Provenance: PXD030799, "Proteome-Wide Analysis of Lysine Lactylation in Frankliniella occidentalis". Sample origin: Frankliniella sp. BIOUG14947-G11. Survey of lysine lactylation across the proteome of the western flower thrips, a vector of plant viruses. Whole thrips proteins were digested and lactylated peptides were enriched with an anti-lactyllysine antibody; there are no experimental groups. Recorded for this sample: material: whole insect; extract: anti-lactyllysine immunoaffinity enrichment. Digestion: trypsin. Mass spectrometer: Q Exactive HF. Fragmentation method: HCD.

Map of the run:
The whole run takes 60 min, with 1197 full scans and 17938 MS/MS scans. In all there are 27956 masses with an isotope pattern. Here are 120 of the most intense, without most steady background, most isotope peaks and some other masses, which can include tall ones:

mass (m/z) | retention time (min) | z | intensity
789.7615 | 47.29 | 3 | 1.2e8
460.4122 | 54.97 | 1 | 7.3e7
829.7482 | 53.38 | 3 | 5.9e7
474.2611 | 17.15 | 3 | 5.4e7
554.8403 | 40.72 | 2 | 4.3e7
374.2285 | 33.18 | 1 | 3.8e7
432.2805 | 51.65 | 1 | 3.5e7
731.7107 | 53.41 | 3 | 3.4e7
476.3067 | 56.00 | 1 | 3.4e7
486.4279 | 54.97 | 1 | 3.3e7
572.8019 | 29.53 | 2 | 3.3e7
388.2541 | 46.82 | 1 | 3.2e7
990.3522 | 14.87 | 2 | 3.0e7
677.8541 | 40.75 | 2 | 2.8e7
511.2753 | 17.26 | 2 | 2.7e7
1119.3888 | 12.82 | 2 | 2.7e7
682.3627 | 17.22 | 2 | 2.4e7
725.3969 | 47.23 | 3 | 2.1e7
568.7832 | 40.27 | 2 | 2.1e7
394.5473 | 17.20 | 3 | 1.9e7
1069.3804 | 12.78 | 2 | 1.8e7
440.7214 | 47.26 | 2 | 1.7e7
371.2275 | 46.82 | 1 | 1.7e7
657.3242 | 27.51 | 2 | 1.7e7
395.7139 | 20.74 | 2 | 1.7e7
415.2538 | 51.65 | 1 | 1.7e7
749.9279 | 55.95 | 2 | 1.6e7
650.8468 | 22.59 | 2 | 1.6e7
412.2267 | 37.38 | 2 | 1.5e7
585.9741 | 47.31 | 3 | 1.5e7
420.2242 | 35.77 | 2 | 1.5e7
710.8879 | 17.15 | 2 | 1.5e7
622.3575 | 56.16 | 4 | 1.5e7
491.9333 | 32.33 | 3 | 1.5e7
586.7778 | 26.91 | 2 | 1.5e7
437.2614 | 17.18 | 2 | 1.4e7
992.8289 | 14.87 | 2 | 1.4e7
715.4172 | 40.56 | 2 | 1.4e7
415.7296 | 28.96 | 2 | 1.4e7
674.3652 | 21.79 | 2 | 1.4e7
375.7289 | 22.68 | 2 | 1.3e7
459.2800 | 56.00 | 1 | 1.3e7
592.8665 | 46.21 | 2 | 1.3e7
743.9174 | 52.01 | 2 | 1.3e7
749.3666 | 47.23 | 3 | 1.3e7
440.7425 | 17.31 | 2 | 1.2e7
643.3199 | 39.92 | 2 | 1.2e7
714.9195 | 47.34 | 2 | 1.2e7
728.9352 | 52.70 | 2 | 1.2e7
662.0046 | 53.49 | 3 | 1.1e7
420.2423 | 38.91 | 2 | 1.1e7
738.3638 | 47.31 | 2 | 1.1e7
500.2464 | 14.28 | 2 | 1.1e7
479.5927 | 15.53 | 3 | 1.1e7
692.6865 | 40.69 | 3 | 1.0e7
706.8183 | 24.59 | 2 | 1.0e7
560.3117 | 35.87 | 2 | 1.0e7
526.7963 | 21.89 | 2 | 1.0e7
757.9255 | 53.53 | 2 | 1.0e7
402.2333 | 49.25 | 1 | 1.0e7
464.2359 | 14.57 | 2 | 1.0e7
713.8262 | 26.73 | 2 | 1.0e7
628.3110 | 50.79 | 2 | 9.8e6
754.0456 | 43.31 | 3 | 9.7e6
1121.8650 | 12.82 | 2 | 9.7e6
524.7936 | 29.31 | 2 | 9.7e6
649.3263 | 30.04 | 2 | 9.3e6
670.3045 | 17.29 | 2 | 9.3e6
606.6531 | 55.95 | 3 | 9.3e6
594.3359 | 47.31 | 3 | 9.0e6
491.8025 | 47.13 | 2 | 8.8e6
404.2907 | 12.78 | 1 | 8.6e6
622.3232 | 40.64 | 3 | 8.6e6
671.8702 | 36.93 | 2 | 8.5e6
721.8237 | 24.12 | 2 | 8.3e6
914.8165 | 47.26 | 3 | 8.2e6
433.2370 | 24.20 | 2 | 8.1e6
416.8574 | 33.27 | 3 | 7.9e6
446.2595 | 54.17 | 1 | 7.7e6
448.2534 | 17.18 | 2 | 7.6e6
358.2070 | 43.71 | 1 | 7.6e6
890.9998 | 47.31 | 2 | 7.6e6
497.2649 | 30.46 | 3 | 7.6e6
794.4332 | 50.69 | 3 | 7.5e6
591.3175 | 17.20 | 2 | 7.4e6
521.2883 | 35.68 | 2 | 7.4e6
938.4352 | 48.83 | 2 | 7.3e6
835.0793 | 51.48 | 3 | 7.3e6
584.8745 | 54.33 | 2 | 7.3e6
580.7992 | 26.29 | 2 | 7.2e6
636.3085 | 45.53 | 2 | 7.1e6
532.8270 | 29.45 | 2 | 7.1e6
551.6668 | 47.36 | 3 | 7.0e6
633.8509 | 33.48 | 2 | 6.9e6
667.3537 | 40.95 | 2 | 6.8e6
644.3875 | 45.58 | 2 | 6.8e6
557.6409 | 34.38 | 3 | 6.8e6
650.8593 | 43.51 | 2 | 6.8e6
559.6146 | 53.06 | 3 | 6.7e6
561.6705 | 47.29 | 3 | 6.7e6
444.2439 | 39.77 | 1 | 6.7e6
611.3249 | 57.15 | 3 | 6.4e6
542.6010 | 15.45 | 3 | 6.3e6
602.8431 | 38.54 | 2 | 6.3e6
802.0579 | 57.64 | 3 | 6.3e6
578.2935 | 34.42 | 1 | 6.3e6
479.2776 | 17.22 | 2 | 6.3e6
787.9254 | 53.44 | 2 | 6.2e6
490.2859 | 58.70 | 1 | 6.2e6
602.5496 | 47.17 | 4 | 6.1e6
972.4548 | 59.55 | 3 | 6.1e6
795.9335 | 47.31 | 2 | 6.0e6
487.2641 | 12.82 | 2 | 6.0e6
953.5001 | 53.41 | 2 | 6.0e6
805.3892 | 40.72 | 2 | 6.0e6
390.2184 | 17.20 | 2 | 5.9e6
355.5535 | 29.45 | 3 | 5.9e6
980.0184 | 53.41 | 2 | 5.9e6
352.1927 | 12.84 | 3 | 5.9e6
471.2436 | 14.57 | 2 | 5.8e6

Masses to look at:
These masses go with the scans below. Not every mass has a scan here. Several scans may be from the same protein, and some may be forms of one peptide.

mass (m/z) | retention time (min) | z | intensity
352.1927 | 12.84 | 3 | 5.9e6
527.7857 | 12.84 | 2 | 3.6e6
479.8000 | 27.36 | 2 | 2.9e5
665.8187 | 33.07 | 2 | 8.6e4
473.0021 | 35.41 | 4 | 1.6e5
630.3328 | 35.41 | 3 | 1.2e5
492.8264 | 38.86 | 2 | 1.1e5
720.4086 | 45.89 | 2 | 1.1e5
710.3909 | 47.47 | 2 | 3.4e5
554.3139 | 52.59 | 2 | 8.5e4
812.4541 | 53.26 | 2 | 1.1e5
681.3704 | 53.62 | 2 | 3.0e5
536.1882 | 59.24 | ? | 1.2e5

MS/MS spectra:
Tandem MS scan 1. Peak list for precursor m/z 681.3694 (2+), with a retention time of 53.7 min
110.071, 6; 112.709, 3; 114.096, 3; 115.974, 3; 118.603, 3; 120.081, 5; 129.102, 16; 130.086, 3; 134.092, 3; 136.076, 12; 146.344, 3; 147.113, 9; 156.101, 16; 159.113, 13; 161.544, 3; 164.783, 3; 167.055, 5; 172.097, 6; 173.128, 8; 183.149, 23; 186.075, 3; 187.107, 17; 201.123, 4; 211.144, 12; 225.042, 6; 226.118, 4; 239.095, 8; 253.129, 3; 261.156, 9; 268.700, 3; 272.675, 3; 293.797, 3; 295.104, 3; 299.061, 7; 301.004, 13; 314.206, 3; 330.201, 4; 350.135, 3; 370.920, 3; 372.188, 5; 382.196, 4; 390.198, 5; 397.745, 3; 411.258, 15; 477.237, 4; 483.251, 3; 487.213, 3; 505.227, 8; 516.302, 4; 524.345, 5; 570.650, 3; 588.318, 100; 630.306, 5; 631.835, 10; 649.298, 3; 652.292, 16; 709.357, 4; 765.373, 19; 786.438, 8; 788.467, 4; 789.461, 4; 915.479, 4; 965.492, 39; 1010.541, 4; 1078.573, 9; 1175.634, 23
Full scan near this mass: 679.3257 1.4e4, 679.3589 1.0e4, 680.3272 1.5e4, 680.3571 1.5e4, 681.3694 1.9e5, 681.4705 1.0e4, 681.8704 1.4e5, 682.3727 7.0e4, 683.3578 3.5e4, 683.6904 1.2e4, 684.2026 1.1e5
Fragment annotation:
120.08 → imm F
129.10 → y1-H2O
130.09 → y1-NH3
147.11 → y1
159.11 → a2
183.15 → PI-CO internal
187.11 → b2
211.14 → PI internal
261.16 → y2
314.21 → IK[+72.0211] internal
372.19 → y3-H2O
390.20 → y3
411.26 → PIK[+72.0211] internal
483.25 → y7++
487.21 → y4-H2O
505.23 → y4
524.35 → PIK[+72.0211]L internal
588.32 → y9++
631.84 → y10++
652.29 → y5
765.37 → y6
786.44 → PIK[+72.0211]LFD internal
965.49 → y7
1078.57 → y8
1175.63 → y9
Peptide: VSPIK[+72.0211]LFDENK (confidence 0.90)
Protein: Synaptic vesicle membrane protein VAT-1 homolog-like (LOC113204748, A0A9C6X6N9, Frankliniella occidentalis)

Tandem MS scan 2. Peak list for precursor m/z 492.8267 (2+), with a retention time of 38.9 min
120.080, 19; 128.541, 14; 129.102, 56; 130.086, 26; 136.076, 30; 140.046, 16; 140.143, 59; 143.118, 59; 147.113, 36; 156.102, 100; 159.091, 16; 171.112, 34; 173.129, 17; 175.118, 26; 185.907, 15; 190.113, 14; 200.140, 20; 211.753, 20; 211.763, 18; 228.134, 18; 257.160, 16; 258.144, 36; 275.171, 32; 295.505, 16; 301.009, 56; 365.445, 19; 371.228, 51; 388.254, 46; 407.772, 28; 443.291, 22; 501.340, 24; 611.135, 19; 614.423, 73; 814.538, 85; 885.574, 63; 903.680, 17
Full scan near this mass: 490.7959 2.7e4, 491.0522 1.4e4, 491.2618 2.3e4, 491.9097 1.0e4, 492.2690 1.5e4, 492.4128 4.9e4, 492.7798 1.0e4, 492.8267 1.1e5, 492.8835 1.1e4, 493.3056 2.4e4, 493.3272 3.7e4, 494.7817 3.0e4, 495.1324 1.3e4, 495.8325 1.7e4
Fragment annotation:
129.10 → y1-H2O
130.09 → y1-NH3
143.12 → a2
147.11 → y1
171.11 → b2
257.16 → y2-H2O
258.14 → y2-NH3
275.17 → y2
371.23 → b3
388.25 → y3
407.77 → y6++
443.29 → y7++
501.34 → y4
614.42 → y5
814.54 → y6
885.57 → y7
Peptide: VAK[+72.0211]LLLQK (confidence 0.90)
Protein: Uncharacterized protein LOC113210314 isoform X1 (LOC113210314, A0A9C6U6A1, Frankliniella occidentalis)

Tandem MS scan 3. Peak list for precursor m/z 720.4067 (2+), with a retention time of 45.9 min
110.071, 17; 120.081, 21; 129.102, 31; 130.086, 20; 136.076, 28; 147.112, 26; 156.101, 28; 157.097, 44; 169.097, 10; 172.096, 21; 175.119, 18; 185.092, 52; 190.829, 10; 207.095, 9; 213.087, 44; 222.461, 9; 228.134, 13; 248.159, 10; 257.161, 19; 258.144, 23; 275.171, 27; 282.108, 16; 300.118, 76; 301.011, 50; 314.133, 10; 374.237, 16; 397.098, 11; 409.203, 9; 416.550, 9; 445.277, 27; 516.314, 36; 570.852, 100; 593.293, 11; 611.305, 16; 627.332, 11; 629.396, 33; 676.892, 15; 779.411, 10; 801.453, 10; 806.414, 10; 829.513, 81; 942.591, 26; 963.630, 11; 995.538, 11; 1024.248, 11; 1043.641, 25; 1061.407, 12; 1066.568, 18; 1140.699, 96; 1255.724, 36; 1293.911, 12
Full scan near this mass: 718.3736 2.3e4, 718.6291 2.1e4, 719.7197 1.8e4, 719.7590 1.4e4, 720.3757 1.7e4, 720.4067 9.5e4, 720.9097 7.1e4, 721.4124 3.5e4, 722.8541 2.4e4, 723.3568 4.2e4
Fragment annotation:
129.10 → y1-H2O
130.09 → y1-NH3
147.11 → y1
157.10 → a2
185.09 → b2
213.09 → PD internal
228.13 → VQ internal
257.16 → y2-H2O
258.14 → y2-NH3
275.17 → y2
282.11 → b3-H2O
300.12 → b3
314.13 → DPT internal
374.24 → y3
445.28 → y4
516.31 → y5
570.85 → y10++
593.29 → b6-H2O
611.31 → b6
629.40 → y6
676.89 → y12++
829.51 → y7
942.59 → y8
995.54 → b9
1043.64 → y9
1066.57 → b10
1140.70 → y10
1255.72 → y11
Peptide: SPDPTIK[+72.0211]LAAVQK (confidence 0.90)
Protein: Importin subunit alpha (LOC113217419, A0A6J1TK28, Frankliniella occidentalis)

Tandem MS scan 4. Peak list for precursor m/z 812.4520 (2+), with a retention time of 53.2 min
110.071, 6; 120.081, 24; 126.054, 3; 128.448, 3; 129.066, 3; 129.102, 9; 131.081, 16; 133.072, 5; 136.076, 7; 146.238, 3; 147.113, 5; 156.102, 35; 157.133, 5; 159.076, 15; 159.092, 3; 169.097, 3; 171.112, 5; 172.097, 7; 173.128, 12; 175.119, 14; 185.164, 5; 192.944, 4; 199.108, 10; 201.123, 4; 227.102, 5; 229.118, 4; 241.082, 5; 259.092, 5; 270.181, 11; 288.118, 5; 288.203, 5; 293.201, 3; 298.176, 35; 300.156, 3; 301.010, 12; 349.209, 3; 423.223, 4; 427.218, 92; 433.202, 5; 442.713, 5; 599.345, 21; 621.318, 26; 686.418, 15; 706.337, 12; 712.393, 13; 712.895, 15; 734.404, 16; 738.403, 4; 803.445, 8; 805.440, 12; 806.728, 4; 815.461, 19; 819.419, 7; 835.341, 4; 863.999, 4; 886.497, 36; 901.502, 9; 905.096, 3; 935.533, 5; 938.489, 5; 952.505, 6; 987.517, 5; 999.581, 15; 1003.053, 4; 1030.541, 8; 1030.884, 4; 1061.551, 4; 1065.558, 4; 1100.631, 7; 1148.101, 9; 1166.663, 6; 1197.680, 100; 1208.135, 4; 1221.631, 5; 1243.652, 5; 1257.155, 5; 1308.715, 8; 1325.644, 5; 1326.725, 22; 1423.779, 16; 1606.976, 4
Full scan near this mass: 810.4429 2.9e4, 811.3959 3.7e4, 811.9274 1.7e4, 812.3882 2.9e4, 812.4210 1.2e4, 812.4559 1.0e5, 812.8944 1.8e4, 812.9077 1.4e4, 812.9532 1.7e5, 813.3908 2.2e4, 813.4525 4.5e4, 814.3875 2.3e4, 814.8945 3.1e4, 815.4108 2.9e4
Fragment annotation:
171.11 → PT-CO internal
173.13 → a1
175.12 → y1
199.11 → PT internal
201.12 → EV-CO internal
227.10 → PE internal
229.12 → EV internal
270.18 → a2
288.20 → y2
298.18 → b2
427.22 → b3
599.35 → y11++
686.42 → y6
712.39 → y13++
712.90 → y13++ isotope
738.40 → b6
803.45 → precursor-H2O++
815.46 → y7
886.50 → y8
938.49 → b8
999.58 → y9
1100.63 → y10
1197.68 → y11
1308.72 → y12-H2O
1326.73 → y12
1423.78 → y13
Peptide: K[+72.0211]PEPTLAEGEVLIR (confidence 0.90)
Protein: Synaptic vesicle membrane protein VAT-1 homolog-like (LOC113204748, A0A9C6X6N9, Frankliniella occidentalis)

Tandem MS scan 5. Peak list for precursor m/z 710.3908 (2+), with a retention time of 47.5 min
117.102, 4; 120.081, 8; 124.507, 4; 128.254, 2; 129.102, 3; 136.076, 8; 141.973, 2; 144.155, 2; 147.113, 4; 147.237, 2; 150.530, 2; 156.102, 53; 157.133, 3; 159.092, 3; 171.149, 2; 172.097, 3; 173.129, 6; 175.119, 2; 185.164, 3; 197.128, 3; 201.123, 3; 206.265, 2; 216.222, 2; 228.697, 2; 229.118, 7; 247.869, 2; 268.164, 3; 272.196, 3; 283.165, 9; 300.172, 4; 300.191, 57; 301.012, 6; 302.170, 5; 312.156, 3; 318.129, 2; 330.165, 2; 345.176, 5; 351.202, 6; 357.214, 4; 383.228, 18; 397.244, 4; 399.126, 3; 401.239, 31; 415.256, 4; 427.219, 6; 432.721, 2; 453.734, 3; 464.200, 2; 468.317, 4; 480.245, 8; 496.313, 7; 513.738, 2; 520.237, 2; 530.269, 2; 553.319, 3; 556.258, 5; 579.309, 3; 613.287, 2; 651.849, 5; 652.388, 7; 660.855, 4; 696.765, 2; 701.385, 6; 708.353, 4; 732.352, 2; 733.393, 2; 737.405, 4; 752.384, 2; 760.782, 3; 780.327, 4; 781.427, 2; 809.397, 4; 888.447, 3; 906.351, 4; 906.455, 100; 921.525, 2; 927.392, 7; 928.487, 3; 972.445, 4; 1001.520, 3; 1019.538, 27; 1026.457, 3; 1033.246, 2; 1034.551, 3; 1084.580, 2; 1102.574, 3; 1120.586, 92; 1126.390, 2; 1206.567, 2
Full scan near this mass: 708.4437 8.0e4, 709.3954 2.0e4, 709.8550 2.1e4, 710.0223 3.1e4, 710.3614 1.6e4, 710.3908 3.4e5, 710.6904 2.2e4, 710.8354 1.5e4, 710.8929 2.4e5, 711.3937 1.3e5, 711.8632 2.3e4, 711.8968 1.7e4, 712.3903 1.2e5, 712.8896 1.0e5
Fragment annotation:
120.08 → imm F
129.10 → y1-H2O
147.11 → y1
201.12 → EV-CO internal
229.12 → EV internal
272.20 → a2
283.17 → b2-NH3
300.19 → b2
302.17 → K[+72.0211]T internal
312.16 → TEV-H2O internal
330.17 → TEV internal
351.20 → y3
383.23 → b3-H2O
397.24 → K[+72.0211]TL-H2O internal
401.24 → b3
415.26 → K[+72.0211]TL internal
427.22 → PTEV internal
453.73 → y8++
480.25 → y4
496.31 → b4-H2O
556.26 → PTEVE internal
579.31 → y5
651.85 → y11-H2O++
660.86 → y11++
701.39 → precursor-H2O++
708.35 → y6
809.40 → y7
888.45 → y8-H2O
906.46 → y8
1001.52 → y9-H2O
1019.54 → y9
1102.57 → y10-H2O
1120.59 → y10
Peptide: VK[+72.0211]TLPTEVEGFK (confidence 0.90)
Protein: Complement component 1 Q subcomponent-binding protein, mitochondrial (LOC113217506, A0A6J1TNL5, Frankliniella occidentalis)

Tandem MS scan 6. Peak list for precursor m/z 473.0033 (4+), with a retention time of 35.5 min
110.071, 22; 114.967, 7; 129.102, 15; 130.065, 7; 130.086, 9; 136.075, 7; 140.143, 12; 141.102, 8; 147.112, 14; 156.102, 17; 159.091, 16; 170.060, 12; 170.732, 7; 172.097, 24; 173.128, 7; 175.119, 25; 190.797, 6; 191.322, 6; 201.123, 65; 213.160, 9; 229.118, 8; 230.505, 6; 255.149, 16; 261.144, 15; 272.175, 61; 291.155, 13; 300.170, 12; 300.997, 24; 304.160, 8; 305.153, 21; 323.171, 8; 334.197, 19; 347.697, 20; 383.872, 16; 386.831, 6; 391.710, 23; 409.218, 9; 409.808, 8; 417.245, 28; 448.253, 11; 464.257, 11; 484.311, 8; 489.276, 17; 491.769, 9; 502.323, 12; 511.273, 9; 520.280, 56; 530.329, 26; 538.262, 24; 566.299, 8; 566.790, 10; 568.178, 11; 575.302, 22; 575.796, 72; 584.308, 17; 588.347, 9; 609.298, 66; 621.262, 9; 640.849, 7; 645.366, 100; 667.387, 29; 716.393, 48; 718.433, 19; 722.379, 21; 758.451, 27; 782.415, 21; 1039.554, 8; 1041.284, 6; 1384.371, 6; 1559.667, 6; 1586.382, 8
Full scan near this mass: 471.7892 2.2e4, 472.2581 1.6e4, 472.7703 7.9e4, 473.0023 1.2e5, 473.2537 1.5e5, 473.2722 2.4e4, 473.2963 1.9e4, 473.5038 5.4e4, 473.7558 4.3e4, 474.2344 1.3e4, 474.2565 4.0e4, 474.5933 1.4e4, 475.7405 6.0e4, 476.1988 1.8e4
Fragment annotation:
110.07 → imm H
173.13 → SI-CO internal
175.12 → y1
201.12 → SI internal
229.12 → ID internal
304.16 → y2
305.15 → b5++
334.20 → y5++
391.71 → y6++
409.22 → b3
417.25 → y3
448.25 → y7++
491.77 → y8++
511.27 → y9-H2O++
520.28 → y9++
530.33 → y4
538.26 → b4
575.30 → y10-H2O++
575.80 → y10-NH3++
584.31 → y10++
609.30 → b5
640.85 → y11++
667.39 → y5
722.38 → b6
782.42 → y6
1039.55 → y9
Peptide: AK[+72.0211]HEAIQGSIDHIIER (confidence 0.90)
Protein: Synaptic vesicle membrane protein VAT-1 homolog-like (LOC113204748, A0A9C6X6N9, Frankliniella occidentalis)

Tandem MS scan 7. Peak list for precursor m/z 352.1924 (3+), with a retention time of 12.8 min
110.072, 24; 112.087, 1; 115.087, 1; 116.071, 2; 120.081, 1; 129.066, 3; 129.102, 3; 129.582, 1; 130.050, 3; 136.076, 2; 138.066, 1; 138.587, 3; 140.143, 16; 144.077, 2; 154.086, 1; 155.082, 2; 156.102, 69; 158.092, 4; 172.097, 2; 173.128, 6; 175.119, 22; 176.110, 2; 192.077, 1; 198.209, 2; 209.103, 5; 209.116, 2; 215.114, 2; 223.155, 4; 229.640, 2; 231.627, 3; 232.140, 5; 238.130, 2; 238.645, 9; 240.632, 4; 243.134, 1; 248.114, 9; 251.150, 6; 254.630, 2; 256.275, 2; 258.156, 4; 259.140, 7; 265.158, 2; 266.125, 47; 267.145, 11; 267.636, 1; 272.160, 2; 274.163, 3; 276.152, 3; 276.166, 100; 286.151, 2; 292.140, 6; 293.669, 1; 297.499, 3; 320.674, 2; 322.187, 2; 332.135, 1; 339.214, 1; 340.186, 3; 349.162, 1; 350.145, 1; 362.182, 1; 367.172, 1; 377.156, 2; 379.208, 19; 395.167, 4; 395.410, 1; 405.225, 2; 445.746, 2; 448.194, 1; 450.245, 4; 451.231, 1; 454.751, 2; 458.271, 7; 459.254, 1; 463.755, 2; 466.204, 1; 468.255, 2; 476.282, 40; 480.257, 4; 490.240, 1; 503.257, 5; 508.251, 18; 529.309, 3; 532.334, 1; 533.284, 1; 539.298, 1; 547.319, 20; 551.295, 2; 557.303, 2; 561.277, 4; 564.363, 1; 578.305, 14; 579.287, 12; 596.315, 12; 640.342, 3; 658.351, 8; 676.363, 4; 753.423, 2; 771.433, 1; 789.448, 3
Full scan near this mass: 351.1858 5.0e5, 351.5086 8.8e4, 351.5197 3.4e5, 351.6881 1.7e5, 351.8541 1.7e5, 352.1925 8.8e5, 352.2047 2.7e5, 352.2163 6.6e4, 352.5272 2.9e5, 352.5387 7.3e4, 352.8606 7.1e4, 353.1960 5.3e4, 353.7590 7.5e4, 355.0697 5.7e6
Fragment annotation:
110.07 → imm H
112.09 → imm R-NH3
129.07 → b2
129.58 → y2-H2O++
138.59 → y2++
158.09 → y1-NH3
175.12 → y1
209.10 → AH internal
223.16 → HI-CO internal
229.64 → y3-H2O++
238.13 → a3
238.65 → y3++
243.13 → IE internal
248.11 → b3-H2O
251.15 → HI internal
254.63 → b5++
258.16 → y2-H2O
259.14 → y2-NH3
265.16 → y4-H2O++
266.13 → b3
272.16 → AK[+72.0211] internal
274.16 → y4++
276.17 → y2
322.19 → AHI internal
379.21 → b4
451.23 → AHIE internal
454.75 → y7-H2O++
458.27 → y3-H2O
459.25 → y3-NH3
463.76 → y7++
476.28 → y3
480.26 → a5
490.24 → b5-H2O
508.25 → b5
529.31 → y4-H2O
547.32 → y4
551.30 → a6
561.28 → b6-H2O
579.29 → b6
658.35 → y5-H2O
676.36 → y5
771.43 → y6-H2O
789.45 → y6
Peptide: GAHIEAK[+72.0211]TR (confidence 0.90)
Protein: Uncharacterized protein LOC113210314 isoform X1 (LOC113210314, A0A9C6U6A1, Frankliniella occidentalis)

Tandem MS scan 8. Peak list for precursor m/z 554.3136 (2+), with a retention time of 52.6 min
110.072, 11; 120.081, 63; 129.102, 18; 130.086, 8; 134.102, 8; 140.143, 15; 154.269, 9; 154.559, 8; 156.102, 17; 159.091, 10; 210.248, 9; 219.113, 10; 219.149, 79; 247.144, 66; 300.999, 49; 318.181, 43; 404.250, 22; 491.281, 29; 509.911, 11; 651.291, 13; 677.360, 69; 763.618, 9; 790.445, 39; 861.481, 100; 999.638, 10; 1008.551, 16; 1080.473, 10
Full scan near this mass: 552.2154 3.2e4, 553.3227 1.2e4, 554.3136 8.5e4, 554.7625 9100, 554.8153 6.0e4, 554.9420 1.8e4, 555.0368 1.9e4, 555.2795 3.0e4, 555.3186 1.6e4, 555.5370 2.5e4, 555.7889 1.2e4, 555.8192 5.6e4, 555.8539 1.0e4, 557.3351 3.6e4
Fragment annotation:
120.08 → imm F
129.10 → y1-H2O
130.09 → y1-NH3
159.09 → imm W
219.11 → FA internal
219.15 → a2
247.14 → b2
318.18 → b3
404.25 → y3
491.28 → y4
677.36 → y5
790.45 → y6
861.48 → y7
1008.55 → y8
Peptide: VFALWSK[+72.0211]GK (confidence 0.90)
Protein: Synaptic vesicle membrane protein VAT-1 homolog-like (LOC113204748, A0A9C6X6N9, Frankliniella occidentalis)

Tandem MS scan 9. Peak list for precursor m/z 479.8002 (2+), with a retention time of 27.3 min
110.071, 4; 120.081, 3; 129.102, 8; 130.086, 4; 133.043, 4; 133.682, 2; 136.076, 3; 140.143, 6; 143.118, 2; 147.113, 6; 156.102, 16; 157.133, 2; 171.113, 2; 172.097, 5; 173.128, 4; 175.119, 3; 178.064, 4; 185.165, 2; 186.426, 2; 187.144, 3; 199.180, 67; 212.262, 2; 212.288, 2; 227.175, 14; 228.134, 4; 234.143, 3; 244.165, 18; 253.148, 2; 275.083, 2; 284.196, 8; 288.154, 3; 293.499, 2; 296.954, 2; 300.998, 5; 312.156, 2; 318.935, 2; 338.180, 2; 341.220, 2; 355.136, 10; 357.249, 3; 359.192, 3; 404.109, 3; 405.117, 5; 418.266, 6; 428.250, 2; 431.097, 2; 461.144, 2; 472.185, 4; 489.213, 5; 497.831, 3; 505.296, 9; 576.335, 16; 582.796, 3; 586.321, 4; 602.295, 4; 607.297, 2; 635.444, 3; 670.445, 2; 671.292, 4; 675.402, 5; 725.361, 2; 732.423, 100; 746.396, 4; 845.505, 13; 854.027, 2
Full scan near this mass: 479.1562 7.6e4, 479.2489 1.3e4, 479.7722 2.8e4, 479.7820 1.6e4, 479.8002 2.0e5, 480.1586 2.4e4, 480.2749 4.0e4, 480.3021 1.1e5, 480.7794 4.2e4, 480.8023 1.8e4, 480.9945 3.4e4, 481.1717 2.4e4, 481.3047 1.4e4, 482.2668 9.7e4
Fragment annotation:
129.10 → y1-H2O
130.09 → y1-NH3
143.12 → IG-CO internal
147.11 → y1
171.11 → IG internal
199.18 → a2
227.18 → b2
228.13 → GVA internal
284.20 → b3
288.15 → SK[+72.0211] internal
341.22 → IGVA internal
359.19 → ASK[+72.0211] internal
418.27 → y3
505.30 → y4
576.34 → y5
675.40 → y6
732.42 → y7
845.51 → y8
Peptide: IIGVASK[+72.0211]AK (confidence 0.90)
Protein: Synaptic vesicle membrane protein VAT-1 homolog-like (LOC113204748, A0A9C6X6N9, Frankliniella occidentalis)

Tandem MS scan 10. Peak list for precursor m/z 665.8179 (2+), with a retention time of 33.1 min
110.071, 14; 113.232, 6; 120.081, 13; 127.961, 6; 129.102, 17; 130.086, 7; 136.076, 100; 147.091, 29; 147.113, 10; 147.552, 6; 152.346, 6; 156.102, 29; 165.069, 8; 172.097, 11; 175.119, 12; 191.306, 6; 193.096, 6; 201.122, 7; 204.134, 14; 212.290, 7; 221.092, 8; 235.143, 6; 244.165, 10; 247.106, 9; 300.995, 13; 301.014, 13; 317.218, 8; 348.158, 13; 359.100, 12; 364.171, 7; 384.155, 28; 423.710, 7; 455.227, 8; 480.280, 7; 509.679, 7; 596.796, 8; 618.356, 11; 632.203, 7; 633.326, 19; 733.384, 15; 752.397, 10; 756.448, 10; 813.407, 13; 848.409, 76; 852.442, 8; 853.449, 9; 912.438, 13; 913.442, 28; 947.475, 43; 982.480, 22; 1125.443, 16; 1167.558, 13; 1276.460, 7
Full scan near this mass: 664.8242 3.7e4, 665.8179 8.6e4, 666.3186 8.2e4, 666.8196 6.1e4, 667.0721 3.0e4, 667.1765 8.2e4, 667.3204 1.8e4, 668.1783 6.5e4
Fragment annotation:
136.08 → imm Y
175.12 → y1
193.10 → a2
221.09 → b2
384.16 → b3
618.36 → y5
733.38 → y6
848.41 → y7
947.48 → y8
1167.56 → y10
Peptide: YGYVDDSGK[+72.0211]VR (confidence 0.90)
Protein: Uncharacterized protein LOC113218418 (LOC113218418, A0A6J1TP13, Frankliniella occidentalis)

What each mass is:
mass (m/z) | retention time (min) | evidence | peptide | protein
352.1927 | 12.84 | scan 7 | GAHIEAK[+72.0211]TR | Uncharacterized protein LOC113210314 isoform X1 (A0A9C6U6A1)
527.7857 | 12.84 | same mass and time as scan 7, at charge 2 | GAHIEAK[+72.0211]TR | Uncharacterized protein LOC113210314 isoform X1 (A0A9C6U6A1)
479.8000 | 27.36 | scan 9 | IIGVASK[+72.0211]AK | Synaptic vesicle membrane protein VAT-1 homolog-like (A0A9C6X6N9)
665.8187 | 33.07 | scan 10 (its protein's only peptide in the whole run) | YGYVDDSGK[+72.0211]VR | Uncharacterized protein LOC113218418 (A0A6J1TP13) (rests on one peptide)
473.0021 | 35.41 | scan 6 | AK[+72.0211]HEAIQGSIDHIIER | Synaptic vesicle membrane protein VAT-1 homolog-like (A0A9C6X6N9)
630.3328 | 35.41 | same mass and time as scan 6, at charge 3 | AK[+72.0211]HEAIQGSIDHIIER | Synaptic vesicle membrane protein VAT-1 homolog-like (A0A9C6X6N9)
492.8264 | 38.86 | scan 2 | VAK[+72.0211]LLLQK | Uncharacterized protein LOC113210314 isoform X1 (A0A9C6U6A1)
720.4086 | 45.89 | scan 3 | SPDPTIK[+72.0211]LAAVQK | Importin subunit alpha (A0A6J1TK28)
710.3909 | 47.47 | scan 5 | VK[+72.0211]TLPTEVEGFK | Complement component 1 Q subcomponent-binding protein, mitochondrial (A0A6J1TNL5)
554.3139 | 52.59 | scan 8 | VFALWSK[+72.0211]GK | Synaptic vesicle membrane protein VAT-1 homolog-like (A0A9C6X6N9)
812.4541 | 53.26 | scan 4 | K[+72.0211]PEPTLAEGEVLIR | Synaptic vesicle membrane protein VAT-1 homolog-like (A0A9C6X6N9)
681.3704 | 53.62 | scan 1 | VSPIK[+72.0211]LFDENK | Synaptic vesicle membrane protein VAT-1 homolog-like (A0A9C6X6N9)
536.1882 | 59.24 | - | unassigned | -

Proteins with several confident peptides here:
- Scans 1, 4, 6, 8 and 9: 5 peptides of Synaptic vesicle membrane protein VAT-1 homolog-like (LOC113204748, A0A9C6X6N9, Frankliniella occidentalis). These scans cover residues 65-78, 213-235, 305-315 and 342-350 of its 446 residues.
- Scans 2 and 7: 2 peptides of Uncharacterized protein LOC113210314 isoform X1 (LOC113210314, A0A9C6U6A1, Frankliniella occidentalis). These scans cover residues 336-344 and 625-632 of its 8629 residues.